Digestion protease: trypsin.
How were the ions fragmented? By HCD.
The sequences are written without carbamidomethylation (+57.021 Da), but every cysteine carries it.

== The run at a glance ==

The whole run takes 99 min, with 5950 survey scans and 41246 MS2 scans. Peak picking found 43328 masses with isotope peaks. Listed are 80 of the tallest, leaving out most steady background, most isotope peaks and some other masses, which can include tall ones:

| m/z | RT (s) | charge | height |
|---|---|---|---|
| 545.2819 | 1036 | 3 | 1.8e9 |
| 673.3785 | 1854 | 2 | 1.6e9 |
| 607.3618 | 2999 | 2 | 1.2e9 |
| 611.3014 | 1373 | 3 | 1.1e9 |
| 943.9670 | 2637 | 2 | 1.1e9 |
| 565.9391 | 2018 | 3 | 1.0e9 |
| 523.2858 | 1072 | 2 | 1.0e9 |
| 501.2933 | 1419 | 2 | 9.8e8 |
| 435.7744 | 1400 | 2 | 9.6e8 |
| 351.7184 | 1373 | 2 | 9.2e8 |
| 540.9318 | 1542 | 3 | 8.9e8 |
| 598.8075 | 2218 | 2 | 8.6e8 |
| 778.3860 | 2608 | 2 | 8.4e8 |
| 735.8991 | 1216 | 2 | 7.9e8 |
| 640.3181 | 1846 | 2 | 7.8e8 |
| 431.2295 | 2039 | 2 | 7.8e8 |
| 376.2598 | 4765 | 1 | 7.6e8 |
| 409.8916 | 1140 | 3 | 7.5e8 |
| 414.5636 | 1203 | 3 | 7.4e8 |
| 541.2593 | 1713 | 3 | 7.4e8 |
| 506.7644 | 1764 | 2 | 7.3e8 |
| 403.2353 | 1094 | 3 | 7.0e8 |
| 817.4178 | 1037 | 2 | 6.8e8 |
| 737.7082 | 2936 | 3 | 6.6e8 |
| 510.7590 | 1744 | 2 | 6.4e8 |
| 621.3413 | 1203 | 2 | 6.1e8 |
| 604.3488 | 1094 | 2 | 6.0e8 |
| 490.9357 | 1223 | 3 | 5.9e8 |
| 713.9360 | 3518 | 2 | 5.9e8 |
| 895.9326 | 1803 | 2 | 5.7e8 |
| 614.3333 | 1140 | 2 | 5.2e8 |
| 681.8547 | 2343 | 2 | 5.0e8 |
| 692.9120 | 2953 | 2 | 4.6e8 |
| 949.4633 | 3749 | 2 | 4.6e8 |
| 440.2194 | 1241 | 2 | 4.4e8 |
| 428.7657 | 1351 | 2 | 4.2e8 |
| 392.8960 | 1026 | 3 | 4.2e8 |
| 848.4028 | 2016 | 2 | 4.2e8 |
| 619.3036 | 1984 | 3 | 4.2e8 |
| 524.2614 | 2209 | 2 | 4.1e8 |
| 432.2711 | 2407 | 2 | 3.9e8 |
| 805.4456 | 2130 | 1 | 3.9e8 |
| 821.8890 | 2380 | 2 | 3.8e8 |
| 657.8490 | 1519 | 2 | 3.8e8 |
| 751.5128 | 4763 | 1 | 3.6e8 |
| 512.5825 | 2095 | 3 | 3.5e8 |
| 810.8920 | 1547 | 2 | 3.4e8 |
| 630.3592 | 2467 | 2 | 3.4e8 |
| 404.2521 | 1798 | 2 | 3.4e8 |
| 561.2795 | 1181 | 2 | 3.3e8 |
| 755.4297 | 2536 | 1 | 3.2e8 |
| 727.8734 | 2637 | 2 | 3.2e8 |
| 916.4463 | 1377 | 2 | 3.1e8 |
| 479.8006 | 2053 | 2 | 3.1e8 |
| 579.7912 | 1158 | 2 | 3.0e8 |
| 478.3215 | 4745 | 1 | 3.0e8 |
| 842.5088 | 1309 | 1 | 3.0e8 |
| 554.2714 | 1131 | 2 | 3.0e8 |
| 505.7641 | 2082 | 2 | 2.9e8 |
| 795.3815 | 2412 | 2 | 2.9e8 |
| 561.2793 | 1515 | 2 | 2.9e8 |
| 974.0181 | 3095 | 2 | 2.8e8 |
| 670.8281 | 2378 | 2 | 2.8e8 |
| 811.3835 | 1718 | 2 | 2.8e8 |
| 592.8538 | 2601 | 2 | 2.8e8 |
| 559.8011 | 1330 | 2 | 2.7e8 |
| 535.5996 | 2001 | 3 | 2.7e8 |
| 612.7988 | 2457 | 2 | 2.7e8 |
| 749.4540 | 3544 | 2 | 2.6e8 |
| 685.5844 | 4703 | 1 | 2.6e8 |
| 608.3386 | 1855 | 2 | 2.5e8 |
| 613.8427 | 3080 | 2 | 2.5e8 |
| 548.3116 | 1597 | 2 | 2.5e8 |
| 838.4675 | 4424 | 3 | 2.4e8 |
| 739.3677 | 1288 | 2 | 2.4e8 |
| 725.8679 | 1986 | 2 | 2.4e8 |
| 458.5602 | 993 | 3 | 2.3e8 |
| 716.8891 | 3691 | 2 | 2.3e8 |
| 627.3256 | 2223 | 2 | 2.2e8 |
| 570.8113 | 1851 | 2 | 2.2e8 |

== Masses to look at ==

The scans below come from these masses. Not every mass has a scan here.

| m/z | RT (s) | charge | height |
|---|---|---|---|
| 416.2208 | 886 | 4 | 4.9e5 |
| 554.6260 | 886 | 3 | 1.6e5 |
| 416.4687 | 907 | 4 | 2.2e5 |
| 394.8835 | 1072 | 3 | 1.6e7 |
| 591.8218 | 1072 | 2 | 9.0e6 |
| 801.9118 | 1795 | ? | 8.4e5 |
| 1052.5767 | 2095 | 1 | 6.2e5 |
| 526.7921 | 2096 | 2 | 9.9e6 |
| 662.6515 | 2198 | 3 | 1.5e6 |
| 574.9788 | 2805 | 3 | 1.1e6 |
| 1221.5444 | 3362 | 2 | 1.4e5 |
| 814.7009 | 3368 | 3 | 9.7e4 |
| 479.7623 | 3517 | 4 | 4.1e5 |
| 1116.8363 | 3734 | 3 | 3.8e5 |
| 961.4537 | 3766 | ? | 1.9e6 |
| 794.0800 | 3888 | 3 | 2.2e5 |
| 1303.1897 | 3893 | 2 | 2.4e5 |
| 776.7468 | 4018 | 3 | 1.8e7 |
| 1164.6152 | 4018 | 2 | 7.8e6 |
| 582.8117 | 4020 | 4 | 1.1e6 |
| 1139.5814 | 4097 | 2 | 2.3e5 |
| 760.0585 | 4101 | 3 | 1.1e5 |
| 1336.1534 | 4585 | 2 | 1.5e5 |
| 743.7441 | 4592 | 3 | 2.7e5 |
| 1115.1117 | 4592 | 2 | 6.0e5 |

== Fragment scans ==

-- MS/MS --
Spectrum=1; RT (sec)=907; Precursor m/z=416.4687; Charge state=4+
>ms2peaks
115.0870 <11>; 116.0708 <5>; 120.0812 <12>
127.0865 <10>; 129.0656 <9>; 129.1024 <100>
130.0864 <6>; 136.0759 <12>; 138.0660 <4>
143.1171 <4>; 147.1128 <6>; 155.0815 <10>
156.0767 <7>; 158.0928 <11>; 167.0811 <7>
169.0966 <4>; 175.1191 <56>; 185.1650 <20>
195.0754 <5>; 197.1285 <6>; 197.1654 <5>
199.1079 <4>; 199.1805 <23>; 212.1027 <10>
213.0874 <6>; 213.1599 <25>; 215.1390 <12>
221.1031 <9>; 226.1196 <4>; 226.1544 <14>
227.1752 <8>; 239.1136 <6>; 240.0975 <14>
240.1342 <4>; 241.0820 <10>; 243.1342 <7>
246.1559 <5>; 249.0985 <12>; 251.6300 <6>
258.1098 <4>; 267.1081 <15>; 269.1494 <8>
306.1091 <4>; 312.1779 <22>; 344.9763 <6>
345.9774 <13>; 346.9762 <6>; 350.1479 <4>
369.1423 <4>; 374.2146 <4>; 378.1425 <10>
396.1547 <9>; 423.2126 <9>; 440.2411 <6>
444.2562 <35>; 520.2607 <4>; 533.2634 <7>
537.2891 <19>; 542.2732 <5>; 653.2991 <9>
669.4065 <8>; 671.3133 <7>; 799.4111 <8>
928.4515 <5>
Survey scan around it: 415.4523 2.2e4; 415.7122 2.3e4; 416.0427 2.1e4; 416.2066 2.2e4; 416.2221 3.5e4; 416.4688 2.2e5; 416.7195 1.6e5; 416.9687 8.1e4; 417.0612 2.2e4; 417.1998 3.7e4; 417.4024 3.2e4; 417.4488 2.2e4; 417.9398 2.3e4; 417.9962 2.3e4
Match: ILLEEHEKETQ[Deamidated]HR
Confidence: 75%
Other candidates: other (25%)
Assigned peaks:
m/z 175.1191: y1
m/z 312.1779: y2
m/z 542.2732: y4
m/z 671.3133: y5
m/z 799.4111: y6
m/z 928.4515: y7
m/z 533.2634: y8^2
m/z 227.1752: b2
m/z 158.0928: y1-NH3
m/z 423.2126: y3-H2O
m/z 653.2991: y5-H2O
m/z 199.1805: a2
m/z 378.1425: internal EEH-H2O
m/z 396.1547: internal EEH

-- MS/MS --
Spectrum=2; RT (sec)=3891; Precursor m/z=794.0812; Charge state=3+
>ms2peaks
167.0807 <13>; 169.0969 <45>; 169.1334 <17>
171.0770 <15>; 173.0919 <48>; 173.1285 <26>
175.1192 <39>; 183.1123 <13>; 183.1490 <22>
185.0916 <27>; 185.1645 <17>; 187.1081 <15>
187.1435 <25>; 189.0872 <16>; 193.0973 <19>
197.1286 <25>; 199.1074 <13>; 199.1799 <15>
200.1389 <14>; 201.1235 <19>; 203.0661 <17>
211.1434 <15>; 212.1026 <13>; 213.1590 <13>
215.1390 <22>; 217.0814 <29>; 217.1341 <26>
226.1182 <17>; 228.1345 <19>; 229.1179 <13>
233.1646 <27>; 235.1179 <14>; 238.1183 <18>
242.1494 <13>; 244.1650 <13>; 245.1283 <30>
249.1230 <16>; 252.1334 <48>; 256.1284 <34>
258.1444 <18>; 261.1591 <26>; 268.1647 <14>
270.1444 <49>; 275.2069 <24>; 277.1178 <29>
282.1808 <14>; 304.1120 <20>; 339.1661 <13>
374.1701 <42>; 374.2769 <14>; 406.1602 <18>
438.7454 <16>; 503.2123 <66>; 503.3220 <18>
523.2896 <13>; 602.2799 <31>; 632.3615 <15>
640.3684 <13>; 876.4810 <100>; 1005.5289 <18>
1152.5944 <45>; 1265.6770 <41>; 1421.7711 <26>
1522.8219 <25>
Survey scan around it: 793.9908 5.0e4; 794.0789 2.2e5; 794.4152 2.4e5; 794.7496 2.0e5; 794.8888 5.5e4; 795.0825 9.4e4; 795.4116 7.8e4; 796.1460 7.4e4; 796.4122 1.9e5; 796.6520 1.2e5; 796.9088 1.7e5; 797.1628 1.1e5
Match: ATTDSPATLTGVIFEPFEEVKK
Confidence: 99%
Other candidates: none in contention
Assigned peaks:
m/z 275.2069: y2
m/z 374.2769: y3
m/z 503.3220: y4
m/z 632.3615: y5
m/z 876.4810: y7
m/z 438.7454: y7^2
m/z 1005.5289: y8
m/z 1152.5944: y9
m/z 1265.6770: y10
m/z 1421.7711: y12
m/z 1522.8219: y13
m/z 173.0919: b2
m/z 256.1284: b3-H2O
m/z 252.1334: internal PAT-H2O
m/z 258.1444: internal TGV
m/z 270.1444: internal PAT
m/z 304.1120: internal TDS
m/z 374.1701: internal FEP
m/z 406.1602: internal FEE
m/z 503.2123: internal EPFE
m/z 602.2799: internal PFEEV

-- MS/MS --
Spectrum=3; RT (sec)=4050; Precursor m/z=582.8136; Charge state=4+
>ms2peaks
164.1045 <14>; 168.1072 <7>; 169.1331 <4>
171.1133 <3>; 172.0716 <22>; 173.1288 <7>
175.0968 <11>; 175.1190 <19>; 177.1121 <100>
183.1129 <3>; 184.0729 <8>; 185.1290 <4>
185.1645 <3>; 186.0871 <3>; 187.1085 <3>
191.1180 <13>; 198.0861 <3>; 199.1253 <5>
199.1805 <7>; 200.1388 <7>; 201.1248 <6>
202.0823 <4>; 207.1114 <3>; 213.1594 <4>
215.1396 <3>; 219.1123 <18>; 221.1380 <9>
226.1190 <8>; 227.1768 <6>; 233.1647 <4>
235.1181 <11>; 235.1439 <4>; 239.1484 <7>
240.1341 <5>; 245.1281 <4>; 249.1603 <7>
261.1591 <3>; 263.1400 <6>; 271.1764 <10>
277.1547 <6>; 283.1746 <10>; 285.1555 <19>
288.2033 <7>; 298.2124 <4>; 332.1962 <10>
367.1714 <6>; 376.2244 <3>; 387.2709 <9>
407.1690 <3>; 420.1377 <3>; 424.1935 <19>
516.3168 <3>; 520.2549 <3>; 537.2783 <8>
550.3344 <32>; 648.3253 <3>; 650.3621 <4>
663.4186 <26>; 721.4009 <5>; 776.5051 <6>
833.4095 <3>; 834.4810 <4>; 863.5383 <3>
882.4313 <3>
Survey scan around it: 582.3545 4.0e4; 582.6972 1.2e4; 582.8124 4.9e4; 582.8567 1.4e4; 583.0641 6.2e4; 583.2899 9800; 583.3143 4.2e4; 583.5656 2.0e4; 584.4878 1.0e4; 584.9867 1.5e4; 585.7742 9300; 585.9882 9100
Match: NGIYAPHWNINANSLLYVIR
Confidence: 90%
Other candidates: none in contention
Assigned peaks:
m/z 175.1190: y1
m/z 288.2033: y2
m/z 387.2709: y3
m/z 550.3344: y4
m/z 663.4186: y5
m/z 776.5051: y6
m/z 863.5383: y7
m/z 172.0716: b2
m/z 285.1555: b3
m/z 833.4095: b15^2
m/z 271.1764: y2-NH3
m/z 376.2244: internal LYV
m/z 648.3253: internal PHWNI

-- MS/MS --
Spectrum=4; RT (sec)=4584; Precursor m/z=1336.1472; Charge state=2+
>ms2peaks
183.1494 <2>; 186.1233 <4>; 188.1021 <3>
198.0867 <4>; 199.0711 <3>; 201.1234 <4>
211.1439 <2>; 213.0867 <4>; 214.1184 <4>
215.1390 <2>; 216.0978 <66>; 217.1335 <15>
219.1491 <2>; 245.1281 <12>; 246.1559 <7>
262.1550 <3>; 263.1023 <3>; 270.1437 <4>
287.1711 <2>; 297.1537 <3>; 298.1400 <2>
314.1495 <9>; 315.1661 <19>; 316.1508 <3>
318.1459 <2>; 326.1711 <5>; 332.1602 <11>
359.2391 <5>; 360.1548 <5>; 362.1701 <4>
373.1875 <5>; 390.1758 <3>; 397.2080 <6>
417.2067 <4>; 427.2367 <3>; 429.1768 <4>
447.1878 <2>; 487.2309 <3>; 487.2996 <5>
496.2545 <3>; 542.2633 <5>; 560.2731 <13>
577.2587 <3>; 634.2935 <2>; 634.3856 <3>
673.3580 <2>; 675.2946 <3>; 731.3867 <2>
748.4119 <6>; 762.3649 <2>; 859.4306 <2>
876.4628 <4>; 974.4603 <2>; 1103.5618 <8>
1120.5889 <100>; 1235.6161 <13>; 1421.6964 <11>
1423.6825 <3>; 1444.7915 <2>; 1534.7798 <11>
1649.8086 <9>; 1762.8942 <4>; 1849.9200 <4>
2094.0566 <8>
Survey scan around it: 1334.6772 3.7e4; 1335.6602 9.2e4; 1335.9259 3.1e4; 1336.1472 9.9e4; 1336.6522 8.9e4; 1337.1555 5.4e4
Match: TNVFDPFSLDLWDPFQNFQLAR selected as M+1
Confidence: 70%
Other candidates: other (30%)
Assigned peaks:
m/z 246.1559: y2
m/z 359.2391: y3
m/z 487.2996: y4
m/z 748.4119: y6
m/z 876.4628: y7
m/z 1120.5889: y9
m/z 1235.6161: y10
m/z 1421.6964: y11
m/z 1534.7798: y12
m/z 1649.8086: y13
m/z 1762.8942: y14
m/z 1849.9200: y15
m/z 2094.0566: y17
m/z 216.0978: b2
m/z 315.1661: b3
m/z 577.2587: b5
m/z 731.3867: y6-NH3
m/z 1103.5618: y9-NH3
m/z 198.0867: b2-H2O
m/z 199.0711: b2-NH3
m/z 297.1537: b3-H2O
m/z 298.1400: b3-NH3
m/z 188.1021: a2
m/z 287.1711: a3
m/z 186.1233: internal NV-CO
m/z 201.1234: internal SL
m/z 213.0867: internal DP
m/z 214.1184: internal NV
m/z 217.1335: internal PF-CO
m/z 245.1281: internal PF
m/z 263.1023: internal FD
m/z 314.1495: internal PFS-H2O
m/z 316.1508: internal SLD
m/z 332.1602: internal PFS
m/z 360.1548: internal FDP
m/z 362.1701: internal VFD
m/z 373.1875: internal PFQ
m/z 390.1758: internal FQN
m/z 447.1878: internal DPFS
m/z 487.2309: internal PFQN
m/z 560.2731: internal PFSLD
m/z 634.2935: internal PFQNF
m/z 673.3580: internal PFSLDL

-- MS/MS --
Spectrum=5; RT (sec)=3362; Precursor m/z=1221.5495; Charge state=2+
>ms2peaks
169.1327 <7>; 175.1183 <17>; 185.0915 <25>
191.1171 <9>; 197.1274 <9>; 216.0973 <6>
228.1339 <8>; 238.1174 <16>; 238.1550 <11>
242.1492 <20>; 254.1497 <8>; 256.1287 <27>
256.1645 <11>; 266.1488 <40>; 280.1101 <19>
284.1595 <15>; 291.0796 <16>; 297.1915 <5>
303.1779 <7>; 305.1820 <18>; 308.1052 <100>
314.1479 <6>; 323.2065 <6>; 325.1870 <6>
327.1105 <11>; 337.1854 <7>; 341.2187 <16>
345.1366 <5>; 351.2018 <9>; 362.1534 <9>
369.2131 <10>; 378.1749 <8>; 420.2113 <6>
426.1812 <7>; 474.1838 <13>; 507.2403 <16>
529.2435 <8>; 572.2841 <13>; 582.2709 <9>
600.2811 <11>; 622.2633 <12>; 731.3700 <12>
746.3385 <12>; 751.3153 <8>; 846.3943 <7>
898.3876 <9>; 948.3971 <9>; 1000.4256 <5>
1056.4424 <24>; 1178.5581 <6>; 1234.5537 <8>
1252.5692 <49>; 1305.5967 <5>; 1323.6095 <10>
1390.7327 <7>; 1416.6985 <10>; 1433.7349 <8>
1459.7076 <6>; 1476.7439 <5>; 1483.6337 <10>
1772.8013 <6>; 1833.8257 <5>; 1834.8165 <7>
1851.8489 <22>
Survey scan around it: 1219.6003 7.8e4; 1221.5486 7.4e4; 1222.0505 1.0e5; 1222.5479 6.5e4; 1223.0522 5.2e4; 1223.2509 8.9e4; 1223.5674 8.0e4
Match: FCPSVPGTLCAPVGTFEDSDGTK
Confidence: 99%
Other candidates: none in contention
Assigned peaks:
m/z 305.1820: y3
m/z 420.2113: y4
m/z 507.2403: y5
m/z 622.2633: y6
m/z 751.3153: y7
m/z 898.3876: y8
m/z 1056.4424: y10
m/z 1252.5692: y12
m/z 1323.6095: y13
m/z 1483.6337: y14
m/z 1851.8489: y18
m/z 308.1052: b2
m/z 846.3943: b8
m/z 1234.5537: y12-H2O
m/z 1305.5967: y13-H2O
m/z 1833.8257: y18-H2O
m/z 1834.8165: y18-NH3
m/z 474.1838: b4-H2O
m/z 280.1101: a2
m/z 169.1327: internal VP-CO
m/z 185.0915: internal PS
m/z 197.1274: internal VP
m/z 238.1174: internal PGT-H2O
m/z 254.1497: internal VPG
m/z 256.1287: internal PGT
m/z 266.1488: internal PSV-H2O
m/z 284.1595: internal PSV
m/z 325.1870: internal APVG
m/z 369.2131: internal PGTL
m/z 529.2435: internal PGTLC
m/z 600.2811: internal PGTLCA

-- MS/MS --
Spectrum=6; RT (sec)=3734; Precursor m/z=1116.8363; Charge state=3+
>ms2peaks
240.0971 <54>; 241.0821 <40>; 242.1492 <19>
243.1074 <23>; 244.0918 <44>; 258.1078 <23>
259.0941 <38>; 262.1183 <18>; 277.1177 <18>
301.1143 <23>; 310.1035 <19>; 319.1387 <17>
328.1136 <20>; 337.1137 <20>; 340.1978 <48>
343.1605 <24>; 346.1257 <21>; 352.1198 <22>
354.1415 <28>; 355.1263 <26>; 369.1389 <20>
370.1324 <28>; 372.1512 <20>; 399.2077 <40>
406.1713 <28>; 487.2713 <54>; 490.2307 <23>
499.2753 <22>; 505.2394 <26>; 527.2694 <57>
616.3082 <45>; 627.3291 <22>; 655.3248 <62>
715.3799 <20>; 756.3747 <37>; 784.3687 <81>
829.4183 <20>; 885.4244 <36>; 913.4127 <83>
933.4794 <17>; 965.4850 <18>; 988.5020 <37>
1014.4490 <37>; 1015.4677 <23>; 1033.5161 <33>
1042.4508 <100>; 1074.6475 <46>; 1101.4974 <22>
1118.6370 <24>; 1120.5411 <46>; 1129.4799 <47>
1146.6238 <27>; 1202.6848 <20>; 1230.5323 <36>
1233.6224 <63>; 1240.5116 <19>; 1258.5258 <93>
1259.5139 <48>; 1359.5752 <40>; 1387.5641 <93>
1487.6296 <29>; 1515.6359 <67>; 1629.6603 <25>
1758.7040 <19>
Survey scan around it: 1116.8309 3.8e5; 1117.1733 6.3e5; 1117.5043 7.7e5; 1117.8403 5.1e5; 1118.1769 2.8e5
Match: RGGQQQEEESEEQNEGNSVLSGFNVEFLAH
Confidence: 99%
Other candidates: none in contention
Assigned peaks:
m/z 340.1978: y3
m/z 487.2713: y4
m/z 616.3082: y5
m/z 715.3799: y6
m/z 829.4183: y7
m/z 1033.5161: y9
m/z 1120.5411: y10
m/z 1233.6224: y11
m/z 399.2077: b4
m/z 527.2694: b5
m/z 655.3248: b6
m/z 784.3687: b7
m/z 913.4127: b8
m/z 1042.4508: b9
m/z 1129.4799: b10
m/z 1258.5258: b11
m/z 1387.5641: b12
m/z 1515.6359: b13
m/z 1629.6603: b14
m/z 1758.7040: b15
m/z 1101.4974: y20-H2O^2
m/z 1240.5116: b11-H2O
m/z 499.2753: a5
m/z 627.3291: a6
m/z 756.3747: a7
m/z 1230.5323: a11
m/z 1359.5752: a12
m/z 1487.6296: a13
m/z 240.0971: internal QE-H2O
m/z 241.0821: internal EE-H2O
m/z 243.1074: internal QN
m/z 244.0918: internal NE
m/z 258.1078: internal QE
m/z 259.0941: internal EE
m/z 262.1183: internal FN
m/z 277.1177: internal EF
m/z 301.1143: internal NEG
m/z 319.1387: internal GFN
m/z 328.1136: internal EES-H2O
m/z 343.1605: internal NVE
m/z 346.1257: internal EES
m/z 354.1415: internal EQN-H2O
m/z 372.1512: internal EQN
m/z 406.1713: internal SGFN
m/z 490.2307: internal FNVE

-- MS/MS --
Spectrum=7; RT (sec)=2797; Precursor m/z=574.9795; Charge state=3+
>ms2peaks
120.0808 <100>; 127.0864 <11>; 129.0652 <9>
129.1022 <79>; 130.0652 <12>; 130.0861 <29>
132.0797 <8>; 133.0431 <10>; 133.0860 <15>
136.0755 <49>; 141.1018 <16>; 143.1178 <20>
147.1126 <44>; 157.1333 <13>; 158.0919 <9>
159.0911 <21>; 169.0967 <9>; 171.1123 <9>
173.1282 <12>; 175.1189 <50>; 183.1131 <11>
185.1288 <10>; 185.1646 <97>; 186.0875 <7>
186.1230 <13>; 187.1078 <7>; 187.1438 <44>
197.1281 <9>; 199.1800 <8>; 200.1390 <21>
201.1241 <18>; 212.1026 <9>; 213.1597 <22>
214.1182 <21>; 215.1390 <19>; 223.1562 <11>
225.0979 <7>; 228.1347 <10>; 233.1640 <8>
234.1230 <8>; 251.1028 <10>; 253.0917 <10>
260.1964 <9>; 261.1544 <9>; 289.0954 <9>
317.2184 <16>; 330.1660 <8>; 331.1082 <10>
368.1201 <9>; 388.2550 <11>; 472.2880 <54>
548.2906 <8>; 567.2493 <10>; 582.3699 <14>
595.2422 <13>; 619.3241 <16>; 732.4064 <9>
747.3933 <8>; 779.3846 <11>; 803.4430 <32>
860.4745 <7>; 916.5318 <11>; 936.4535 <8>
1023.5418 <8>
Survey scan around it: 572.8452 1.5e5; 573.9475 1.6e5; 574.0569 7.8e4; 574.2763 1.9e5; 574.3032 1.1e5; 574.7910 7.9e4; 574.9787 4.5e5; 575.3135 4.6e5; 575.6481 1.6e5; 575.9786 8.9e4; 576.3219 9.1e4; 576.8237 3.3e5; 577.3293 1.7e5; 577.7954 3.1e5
Match: IVNLDDHIALACAGLK
Confidence: 99%
Other candidates: none in contention
Assigned peaks:
m/z 147.1126: y1
m/z 260.1964: y2
m/z 317.2184: y3
m/z 388.2550: y4
m/z 548.2906: y5
m/z 619.3241: y6
m/z 732.4064: y7
m/z 803.4430: y8
m/z 916.5318: y9
m/z 213.1597: b2
m/z 129.1022: y1-H2O
m/z 130.0861: y1-NH3
m/z 185.1646: a2
m/z 289.0954: internal CAG
m/z 368.1201: internal DDH
m/z 133.0431: imm(C(cam))

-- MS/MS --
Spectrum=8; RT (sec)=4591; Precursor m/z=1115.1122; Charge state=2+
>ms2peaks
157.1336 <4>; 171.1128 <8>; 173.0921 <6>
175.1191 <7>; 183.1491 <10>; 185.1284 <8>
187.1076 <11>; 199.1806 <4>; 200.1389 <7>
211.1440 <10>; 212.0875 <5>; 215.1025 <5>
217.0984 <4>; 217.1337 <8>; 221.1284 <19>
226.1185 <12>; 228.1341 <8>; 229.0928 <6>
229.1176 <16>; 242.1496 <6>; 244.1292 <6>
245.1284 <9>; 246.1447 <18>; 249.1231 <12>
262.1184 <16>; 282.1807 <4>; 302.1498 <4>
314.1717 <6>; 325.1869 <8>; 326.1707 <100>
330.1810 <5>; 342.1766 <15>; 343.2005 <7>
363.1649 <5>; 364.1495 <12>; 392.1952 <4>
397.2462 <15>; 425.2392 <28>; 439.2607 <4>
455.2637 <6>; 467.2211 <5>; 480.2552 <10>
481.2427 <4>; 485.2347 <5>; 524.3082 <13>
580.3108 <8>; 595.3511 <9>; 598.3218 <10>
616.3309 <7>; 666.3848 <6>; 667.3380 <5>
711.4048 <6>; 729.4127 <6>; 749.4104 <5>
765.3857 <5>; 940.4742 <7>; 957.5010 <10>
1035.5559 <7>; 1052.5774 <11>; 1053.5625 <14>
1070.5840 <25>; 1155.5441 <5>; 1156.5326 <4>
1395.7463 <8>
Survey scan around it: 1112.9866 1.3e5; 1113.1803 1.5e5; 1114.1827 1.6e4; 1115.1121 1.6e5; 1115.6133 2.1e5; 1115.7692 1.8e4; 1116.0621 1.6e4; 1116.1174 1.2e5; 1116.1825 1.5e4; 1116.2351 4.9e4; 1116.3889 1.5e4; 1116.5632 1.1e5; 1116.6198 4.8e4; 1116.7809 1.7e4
Match: LAGTSSVINNLPLDVVAATFNL
Confidence: 90%
Other candidates: none in contention
Assigned peaks:
m/z 246.1447: y2
m/z 185.1284: b2
m/z 242.1496: b3
m/z 343.2005: b4
m/z 616.3309: b7
m/z 729.4127: b8
m/z 957.5010: b10
m/z 1070.5840: b11
m/z 1395.7463: b14
m/z 228.1341: y2-H2O
m/z 229.1176: y2-NH3
m/z 325.1869: b4-H2O
m/z 598.3218: b7-H2O
m/z 711.4048: b8-H2O
m/z 940.4742: b10-NH3
m/z 1052.5774: b11-H2O
m/z 1053.5625: b11-NH3
m/z 157.1336: a2
m/z 226.1185: internal AAT-H2O
m/z 244.1292: internal AAT
m/z 314.1717: internal DVV
m/z 326.1707: internal PLD
m/z 342.1766: internal INN
m/z 363.1649: internal TFN
m/z 425.2392: internal PLDV
m/z 455.2637: internal INNL
m/z 524.3082: internal PLDVV

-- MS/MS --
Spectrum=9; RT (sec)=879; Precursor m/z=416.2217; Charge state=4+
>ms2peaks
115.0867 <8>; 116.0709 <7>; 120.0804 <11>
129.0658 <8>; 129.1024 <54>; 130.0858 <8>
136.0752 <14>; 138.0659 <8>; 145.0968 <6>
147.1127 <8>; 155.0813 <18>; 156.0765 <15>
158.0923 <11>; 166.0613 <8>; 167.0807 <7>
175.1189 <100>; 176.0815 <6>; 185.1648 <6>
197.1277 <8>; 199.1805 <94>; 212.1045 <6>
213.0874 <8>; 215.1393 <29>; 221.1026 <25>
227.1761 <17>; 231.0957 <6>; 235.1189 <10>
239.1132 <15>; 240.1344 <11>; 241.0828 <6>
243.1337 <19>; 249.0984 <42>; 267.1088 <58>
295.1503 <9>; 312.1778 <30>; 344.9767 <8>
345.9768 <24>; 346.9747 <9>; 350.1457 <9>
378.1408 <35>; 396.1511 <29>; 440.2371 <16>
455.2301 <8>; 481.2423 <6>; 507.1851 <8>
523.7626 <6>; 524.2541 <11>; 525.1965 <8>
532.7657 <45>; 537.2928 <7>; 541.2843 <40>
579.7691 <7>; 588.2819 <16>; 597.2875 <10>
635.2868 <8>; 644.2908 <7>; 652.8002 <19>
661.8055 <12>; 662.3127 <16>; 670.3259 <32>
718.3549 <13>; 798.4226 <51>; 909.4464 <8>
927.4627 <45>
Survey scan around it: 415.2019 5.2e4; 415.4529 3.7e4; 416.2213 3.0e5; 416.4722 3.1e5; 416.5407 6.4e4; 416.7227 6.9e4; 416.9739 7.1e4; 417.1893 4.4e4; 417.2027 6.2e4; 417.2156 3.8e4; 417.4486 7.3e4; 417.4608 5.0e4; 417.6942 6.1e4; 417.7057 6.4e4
Match: ILLEEHEKETQHR
Confidence: 99%
Other candidates: none in contention
Assigned peaks:
m/z 175.1189: y1
m/z 312.1778: y2
m/z 440.2371: y3
m/z 541.2843: y4
m/z 670.3259: y5
m/z 798.4226: y6
m/z 927.4627: y7
m/z 532.7657: y8^2
m/z 597.2875: y9^2
m/z 661.8055: y10^2
m/z 718.3549: y11^2
m/z 227.1761: b2
m/z 158.0923: y1-NH3
m/z 295.1503: y2-NH3
m/z 524.2541: y4-NH3
m/z 909.4464: y7-H2O
m/z 455.2301: y7-H2O^2
m/z 523.7626: y8-H2O^2
m/z 588.2819: y9-H2O^2
m/z 652.8002: y10-H2O^2
m/z 199.1805: a2
m/z 213.0874: internal ET-H2O
m/z 215.1393: internal LE-CO
m/z 231.0957: internal ET
m/z 239.1132: internal EH-CO
m/z 243.1337: internal LE
m/z 249.0984: internal EH-H2O
m/z 267.1088: internal EH
m/z 378.1408: internal EEH-H2O
m/z 396.1511: internal EEH
m/z 525.1965: internal EEHE
m/z 662.3127: y10^2 13C

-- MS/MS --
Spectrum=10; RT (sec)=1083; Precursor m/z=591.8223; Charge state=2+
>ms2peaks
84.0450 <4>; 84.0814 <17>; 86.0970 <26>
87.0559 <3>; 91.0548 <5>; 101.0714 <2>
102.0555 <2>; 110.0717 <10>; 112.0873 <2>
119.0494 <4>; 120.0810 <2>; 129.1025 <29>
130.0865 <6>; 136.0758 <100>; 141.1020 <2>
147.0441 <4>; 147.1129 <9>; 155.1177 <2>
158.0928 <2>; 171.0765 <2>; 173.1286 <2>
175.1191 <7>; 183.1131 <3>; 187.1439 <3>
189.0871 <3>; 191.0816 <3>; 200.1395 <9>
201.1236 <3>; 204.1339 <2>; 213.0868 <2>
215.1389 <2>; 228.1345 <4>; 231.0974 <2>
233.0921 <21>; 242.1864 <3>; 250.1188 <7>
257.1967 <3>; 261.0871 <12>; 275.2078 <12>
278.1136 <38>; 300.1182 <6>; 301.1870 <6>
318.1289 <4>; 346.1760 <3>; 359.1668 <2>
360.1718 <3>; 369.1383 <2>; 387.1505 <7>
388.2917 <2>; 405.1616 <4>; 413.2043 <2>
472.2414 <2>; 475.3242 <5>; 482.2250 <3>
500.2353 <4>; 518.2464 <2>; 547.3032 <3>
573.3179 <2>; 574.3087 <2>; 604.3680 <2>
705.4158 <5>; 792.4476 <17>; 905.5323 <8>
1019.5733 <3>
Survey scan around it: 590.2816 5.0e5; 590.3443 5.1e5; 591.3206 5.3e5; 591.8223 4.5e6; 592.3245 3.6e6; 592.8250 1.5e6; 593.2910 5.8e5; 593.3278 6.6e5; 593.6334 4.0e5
Match: YNISTESIKK
Confidence: 99%
Other candidates: none in contention
Assigned peaks:
m/z 147.1129: y1
m/z 275.2078: y2
m/z 388.2917: y3
m/z 475.3242: y4
m/z 604.3680: y5
m/z 705.4158: y6
m/z 792.4476: y7
m/z 905.5323: y8
m/z 1019.5733: y9
m/z 278.1136: b2
m/z 129.1025: y1-H2O
m/z 130.0865: y1-NH3
m/z 257.1967: y2-H2O
m/z 261.0871: b2-NH3
m/z 250.1188: a2
m/z 171.0765: internal ST-H2O
m/z 173.1286: internal IS-CO
m/z 183.1131: internal IS-H2O
m/z 189.0871: internal ST
m/z 200.1395: internal NI-CO
m/z 201.1236: internal IS
m/z 213.0868: internal TE-H2O
m/z 228.1345: internal NI
m/z 231.0974: internal TE
m/z 242.1864: internal IK
m/z 300.1182: internal STE-H2O
m/z 318.1289: internal STE
m/z 405.1616: internal STES
m/z 84.0450: imm(E-H2O)
m/z 84.0814: imm(K-NH3)
m/z 86.0970: imm(L/I)
m/z 87.0559: imm(N)
m/z 102.0555: imm(E)
m/z 136.0758: imm(Y)

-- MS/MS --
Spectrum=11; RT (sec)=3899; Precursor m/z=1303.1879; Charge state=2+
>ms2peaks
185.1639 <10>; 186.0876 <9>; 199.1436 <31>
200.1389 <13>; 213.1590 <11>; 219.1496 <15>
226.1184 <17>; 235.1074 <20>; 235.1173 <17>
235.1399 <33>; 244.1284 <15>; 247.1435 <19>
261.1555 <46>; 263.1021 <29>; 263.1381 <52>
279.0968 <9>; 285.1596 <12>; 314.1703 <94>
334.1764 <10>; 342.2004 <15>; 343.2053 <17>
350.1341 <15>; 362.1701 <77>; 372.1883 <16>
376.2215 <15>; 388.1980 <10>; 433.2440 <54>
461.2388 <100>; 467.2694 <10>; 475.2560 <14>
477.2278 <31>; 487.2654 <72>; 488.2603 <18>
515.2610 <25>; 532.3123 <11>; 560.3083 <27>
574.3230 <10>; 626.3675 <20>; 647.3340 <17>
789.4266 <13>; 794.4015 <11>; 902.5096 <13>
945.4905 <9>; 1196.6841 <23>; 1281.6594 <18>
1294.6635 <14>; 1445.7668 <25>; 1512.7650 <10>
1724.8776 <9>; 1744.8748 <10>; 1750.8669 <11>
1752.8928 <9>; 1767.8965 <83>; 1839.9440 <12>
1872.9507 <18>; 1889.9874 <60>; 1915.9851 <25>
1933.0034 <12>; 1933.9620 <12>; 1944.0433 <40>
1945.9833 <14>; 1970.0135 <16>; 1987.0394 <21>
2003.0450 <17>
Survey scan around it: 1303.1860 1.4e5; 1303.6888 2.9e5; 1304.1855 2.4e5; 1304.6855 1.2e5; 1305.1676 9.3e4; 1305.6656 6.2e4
Match: not identified

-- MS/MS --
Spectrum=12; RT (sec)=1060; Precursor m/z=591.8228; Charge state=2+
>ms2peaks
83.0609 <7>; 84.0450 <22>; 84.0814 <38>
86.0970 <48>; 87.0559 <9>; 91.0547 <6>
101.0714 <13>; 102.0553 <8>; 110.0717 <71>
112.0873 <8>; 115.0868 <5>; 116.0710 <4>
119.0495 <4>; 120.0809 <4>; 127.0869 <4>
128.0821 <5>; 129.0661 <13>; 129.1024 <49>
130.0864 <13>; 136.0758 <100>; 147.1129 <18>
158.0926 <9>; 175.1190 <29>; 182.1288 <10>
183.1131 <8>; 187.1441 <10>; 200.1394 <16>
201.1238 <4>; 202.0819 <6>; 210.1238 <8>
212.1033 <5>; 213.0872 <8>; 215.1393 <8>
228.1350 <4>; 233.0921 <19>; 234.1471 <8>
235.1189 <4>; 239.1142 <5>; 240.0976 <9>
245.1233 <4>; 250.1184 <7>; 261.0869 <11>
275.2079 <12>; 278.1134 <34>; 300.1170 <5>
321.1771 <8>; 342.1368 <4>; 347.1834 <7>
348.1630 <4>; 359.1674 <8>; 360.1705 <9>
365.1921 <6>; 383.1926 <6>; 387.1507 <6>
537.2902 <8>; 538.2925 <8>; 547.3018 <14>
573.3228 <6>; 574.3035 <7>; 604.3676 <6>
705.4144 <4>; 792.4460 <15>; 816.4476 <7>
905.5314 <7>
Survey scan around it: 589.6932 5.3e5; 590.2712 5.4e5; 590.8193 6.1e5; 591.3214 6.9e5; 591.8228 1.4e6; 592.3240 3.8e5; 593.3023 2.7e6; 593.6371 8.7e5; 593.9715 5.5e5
The same precursor as scan 10 and at about the same time. The peaks in common include scan 10's b2, y1, y2, y5, y6, y7 and y8.
Match: YNISTESIKK
Confidence: 99%
Other candidates: none in contention
Assigned peaks:
m/z 147.1129: y1
m/z 275.2079: y2
m/z 604.3676: y5
m/z 705.4144: y6
m/z 792.4460: y7
m/z 905.5314: y8
m/z 278.1134: b2
m/z 129.1024: y1-H2O
m/z 130.0864: y1-NH3
m/z 261.0869: b2-NH3
m/z 250.1184: a2
m/z 84.0450: imm(E-H2O)
m/z 84.0814: imm(K-NH3)
m/z 86.0970: imm(L/I)
m/z 87.0559: imm(N)
m/z 102.0553: imm(E)
m/z 136.0758: imm(Y)

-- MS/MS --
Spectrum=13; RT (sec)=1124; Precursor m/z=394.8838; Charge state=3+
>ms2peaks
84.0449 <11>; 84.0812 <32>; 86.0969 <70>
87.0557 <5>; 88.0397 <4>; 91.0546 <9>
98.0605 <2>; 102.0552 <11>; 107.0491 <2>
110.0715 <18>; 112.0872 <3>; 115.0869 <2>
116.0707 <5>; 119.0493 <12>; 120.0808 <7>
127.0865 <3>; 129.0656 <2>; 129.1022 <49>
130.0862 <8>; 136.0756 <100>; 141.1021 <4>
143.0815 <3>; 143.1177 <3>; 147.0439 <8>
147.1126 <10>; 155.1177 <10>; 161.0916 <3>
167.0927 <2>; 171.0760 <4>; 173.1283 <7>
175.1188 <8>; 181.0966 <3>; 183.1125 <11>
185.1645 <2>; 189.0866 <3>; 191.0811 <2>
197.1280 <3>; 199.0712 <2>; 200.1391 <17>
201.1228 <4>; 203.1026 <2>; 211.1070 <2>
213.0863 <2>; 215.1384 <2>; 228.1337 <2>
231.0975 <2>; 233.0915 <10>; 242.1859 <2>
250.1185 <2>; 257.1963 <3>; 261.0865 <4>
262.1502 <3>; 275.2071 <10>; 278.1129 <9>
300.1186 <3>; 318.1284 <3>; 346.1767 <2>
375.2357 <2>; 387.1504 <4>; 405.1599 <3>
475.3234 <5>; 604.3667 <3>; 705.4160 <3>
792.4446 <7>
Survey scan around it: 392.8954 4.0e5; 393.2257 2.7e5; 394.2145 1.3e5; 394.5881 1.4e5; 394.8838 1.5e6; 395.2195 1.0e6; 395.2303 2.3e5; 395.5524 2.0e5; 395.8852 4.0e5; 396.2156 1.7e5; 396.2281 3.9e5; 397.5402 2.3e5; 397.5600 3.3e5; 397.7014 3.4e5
Same neutral mass as scan 10, in a different charge state. The peaks in common include scan 10's b2, y1, y2, y4, y5, y6 and y7.
Match: YNISTESIKK
Confidence: 99%
Other candidates: none in contention
Assigned peaks:
m/z 147.1126: y1
m/z 275.2071: y2
m/z 475.3234: y4
m/z 604.3667: y5
m/z 705.4160: y6
m/z 792.4446: y7
m/z 278.1129: b2
m/z 129.1022: y1-H2O
m/z 130.0862: y1-NH3
m/z 257.1963: y2-H2O
m/z 261.0865: b2-NH3
m/z 250.1185: a2
m/z 161.0916: internal ST-CO
m/z 171.0760: internal ST-H2O
m/z 173.1283: internal IS-CO
m/z 183.1125: internal IS-H2O
m/z 189.0866: internal ST
m/z 200.1391: internal NI-CO
m/z 201.1228: internal IS
m/z 203.1026: internal TE-CO
m/z 213.0863: internal TE-H2O
m/z 228.1337: internal NI
m/z 231.0975: internal TE
m/z 242.1859: internal IK
m/z 300.1186: internal STE-H2O
m/z 318.1284: internal STE
m/z 405.1599: internal STES
m/z 84.0449: imm(E-H2O)
m/z 84.0812: imm(K-NH3)
m/z 86.0969: imm(L/I)
m/z 87.0557: imm(N)
m/z 102.0552: imm(E)
m/z 136.0756: imm(Y)

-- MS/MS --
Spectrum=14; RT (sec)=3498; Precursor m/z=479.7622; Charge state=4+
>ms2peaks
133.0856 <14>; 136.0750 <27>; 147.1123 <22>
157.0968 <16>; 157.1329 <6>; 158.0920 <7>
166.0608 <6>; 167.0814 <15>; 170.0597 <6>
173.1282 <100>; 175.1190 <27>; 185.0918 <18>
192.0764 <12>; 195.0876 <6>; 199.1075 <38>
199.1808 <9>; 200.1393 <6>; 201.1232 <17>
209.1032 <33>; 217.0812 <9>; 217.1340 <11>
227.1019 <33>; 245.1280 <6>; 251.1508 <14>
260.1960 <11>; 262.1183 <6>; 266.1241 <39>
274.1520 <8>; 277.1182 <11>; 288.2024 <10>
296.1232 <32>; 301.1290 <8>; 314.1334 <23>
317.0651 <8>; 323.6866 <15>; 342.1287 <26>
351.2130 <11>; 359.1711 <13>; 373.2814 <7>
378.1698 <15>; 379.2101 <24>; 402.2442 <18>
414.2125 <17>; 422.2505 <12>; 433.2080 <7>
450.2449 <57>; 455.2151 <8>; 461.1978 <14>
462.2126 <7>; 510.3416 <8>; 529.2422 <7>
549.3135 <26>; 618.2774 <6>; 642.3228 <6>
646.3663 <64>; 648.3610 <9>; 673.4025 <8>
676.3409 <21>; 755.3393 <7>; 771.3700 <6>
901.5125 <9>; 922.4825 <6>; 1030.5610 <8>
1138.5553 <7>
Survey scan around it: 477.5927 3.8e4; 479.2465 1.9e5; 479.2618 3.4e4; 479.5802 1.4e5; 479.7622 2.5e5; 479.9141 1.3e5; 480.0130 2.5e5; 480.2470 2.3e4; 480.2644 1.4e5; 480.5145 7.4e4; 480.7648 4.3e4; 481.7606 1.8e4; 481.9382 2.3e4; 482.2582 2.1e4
Match: AHGLAPEIPEDLYHLIK
Confidence: 99%
Other candidates: none in contention
Assigned peaks:
m/z 147.1123: y1
m/z 260.1960: y2
m/z 373.2814: y3
m/z 510.3416: y4
m/z 673.4025: y5
m/z 901.5125: y7
m/z 1030.5610: y8
m/z 209.1032: b2
m/z 266.1241: b3
m/z 379.2101: b4
m/z 450.2449: b5
m/z 274.1520: b6^2
m/z 676.3409: b7
m/z 351.2130: a4
m/z 422.2505: a5
m/z 342.1287: internal PED
m/z 414.2125: internal LYH
m/z 455.2151: internal IPED
m/z 529.2422: internal DLYH
m/z 618.2774: internal PEDLY
m/z 755.3393: internal PEDLYH
m/z 136.0750: imm(Y)

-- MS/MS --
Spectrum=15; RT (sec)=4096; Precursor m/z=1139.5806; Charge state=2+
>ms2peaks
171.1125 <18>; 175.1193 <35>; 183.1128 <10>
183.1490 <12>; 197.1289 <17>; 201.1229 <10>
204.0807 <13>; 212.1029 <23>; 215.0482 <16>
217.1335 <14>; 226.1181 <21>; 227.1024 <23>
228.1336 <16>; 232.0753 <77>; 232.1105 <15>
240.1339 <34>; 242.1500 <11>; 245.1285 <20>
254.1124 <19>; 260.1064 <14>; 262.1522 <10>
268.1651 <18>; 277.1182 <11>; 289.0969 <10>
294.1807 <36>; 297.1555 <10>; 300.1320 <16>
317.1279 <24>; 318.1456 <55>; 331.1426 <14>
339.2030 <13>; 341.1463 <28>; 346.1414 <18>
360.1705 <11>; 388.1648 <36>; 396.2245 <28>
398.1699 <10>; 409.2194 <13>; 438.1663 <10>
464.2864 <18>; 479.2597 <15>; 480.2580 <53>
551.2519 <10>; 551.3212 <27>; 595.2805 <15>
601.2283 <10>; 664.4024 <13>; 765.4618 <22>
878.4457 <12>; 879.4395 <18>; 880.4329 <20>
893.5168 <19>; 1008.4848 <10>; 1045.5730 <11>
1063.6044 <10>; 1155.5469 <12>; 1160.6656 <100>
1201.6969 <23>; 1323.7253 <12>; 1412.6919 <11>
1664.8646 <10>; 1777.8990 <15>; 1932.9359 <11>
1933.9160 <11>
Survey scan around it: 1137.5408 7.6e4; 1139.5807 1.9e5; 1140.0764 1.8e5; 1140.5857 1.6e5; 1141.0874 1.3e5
Match: ACVGIGGPENYPGIQTLSGLFK
Confidence: 99%
Other candidates: none in contention
Assigned peaks:
m/z 294.1807: y2
m/z 464.2864: y4
m/z 551.3212: y5
m/z 664.4024: y6
m/z 893.5168: y8
m/z 1063.6044: y10
m/z 1160.6656: y11
m/z 1323.7253: y12
m/z 1777.8990: y17
m/z 232.0753: b2
m/z 331.1426: b3
m/z 388.1648: b4
m/z 204.0807: a2
m/z 360.1705: a4
m/z 212.1029: internal GGP
m/z 228.1336: internal GIG
m/z 268.1651: internal PGI
m/z 317.1279: internal CVG
m/z 318.1456: internal YPG
m/z 341.1463: internal PEN
m/z 396.2245: internal PGIQ
m/z 398.1699: internal GPEN

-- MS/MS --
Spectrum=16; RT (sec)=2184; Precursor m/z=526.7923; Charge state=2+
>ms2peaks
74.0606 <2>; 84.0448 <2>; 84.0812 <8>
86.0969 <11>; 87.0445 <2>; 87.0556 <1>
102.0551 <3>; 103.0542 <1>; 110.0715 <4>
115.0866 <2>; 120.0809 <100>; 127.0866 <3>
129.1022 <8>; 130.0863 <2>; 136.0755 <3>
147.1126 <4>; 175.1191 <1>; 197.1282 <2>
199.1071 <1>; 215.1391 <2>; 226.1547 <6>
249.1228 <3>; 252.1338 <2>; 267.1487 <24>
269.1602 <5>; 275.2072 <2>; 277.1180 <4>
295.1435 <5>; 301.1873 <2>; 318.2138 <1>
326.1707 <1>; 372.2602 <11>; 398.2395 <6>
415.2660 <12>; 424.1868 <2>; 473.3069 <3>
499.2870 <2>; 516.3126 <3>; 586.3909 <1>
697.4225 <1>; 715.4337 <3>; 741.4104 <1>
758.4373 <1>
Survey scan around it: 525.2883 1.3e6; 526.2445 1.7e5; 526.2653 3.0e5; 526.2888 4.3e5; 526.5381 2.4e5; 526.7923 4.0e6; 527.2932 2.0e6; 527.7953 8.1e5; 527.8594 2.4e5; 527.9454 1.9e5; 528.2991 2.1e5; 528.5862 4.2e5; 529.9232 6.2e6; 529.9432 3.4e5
Match: FFEITPK[Carbamyl]K
Confidence: 90%
Other candidates: none in contention
Assigned peaks:
m/z 147.1126: y1
m/z 318.2138: y2
m/z 415.2660: y3
m/z 516.3126: y4
m/z 758.4373: y6
m/z 295.1435: b2
m/z 424.1868: b3
m/z 129.1022: y1-H2O
m/z 130.0863: y1-NH3
m/z 301.1873: y2-NH3
m/z 398.2395: y3-NH3
m/z 499.2870: y4-NH3
m/z 741.4104: y6-NH3
m/z 267.1487: a2
m/z 197.1282: internal IT-H2O
m/z 199.1071: internal TP
m/z 215.1391: internal IT
m/z 249.1228: internal FE-CO
m/z 269.1602: internal PK[Carbamyl]
m/z 277.1180: internal FE
m/z 74.0606: imm(T)
m/z 84.0448: imm(E-H2O)
m/z 84.0812: imm(K-NH3)
m/z 86.0969: imm(L/I)
m/z 102.0551: imm(E)
m/z 120.0809: imm(F)

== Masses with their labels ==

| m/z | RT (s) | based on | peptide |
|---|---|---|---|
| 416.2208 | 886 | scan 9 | ILLEEHEKETQHR |
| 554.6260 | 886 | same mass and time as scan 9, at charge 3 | ILLEEHEKETQHR |
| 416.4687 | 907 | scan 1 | ILLEEHEKETQ[Deamidated]HR (uncertain) |
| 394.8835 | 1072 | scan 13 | YNISTESIKK |
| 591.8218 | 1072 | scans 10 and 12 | YNISTESIKK |
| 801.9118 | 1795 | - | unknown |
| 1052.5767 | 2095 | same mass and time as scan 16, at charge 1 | FFEITPK[Carbamyl]K |
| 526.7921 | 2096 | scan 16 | FFEITPK[Carbamyl]K |
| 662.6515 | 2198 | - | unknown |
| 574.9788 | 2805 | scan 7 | IVNLDDHIALACAGLK |
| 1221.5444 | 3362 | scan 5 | FCPSVPGTLCAPVGTFEDSDGTK |
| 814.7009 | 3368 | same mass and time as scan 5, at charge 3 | FCPSVPGTLCAPVGTFEDSDGTK |
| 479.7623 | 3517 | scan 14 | AHGLAPEIPEDLYHLIK |
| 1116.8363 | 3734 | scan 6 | RGGQQQEEESEEQNEGNSVLSGFNVEFLAH |
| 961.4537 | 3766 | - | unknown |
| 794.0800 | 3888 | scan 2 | ATTDSPATLTGVIFEPFEEVKK |
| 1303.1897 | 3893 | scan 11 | unknown |
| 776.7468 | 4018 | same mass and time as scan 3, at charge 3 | NGIYAPHWNINANSLLYVIR |
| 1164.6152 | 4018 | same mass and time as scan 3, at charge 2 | NGIYAPHWNINANSLLYVIR |
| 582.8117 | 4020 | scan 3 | NGIYAPHWNINANSLLYVIR |
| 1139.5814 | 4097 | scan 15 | ACVGIGGPENYPGIQTLSGLFK |
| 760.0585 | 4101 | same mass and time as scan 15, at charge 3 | ACVGIGGPENYPGIQTLSGLFK |
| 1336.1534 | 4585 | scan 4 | TNVFDPFSLDLWDPFQNFQLAR selected as M+1 (uncertain) |
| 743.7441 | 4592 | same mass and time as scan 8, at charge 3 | LAGTSSVINNLPLDVVAATFNL |
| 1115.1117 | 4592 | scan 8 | LAGTSSVINNLPLDVVAATFNL |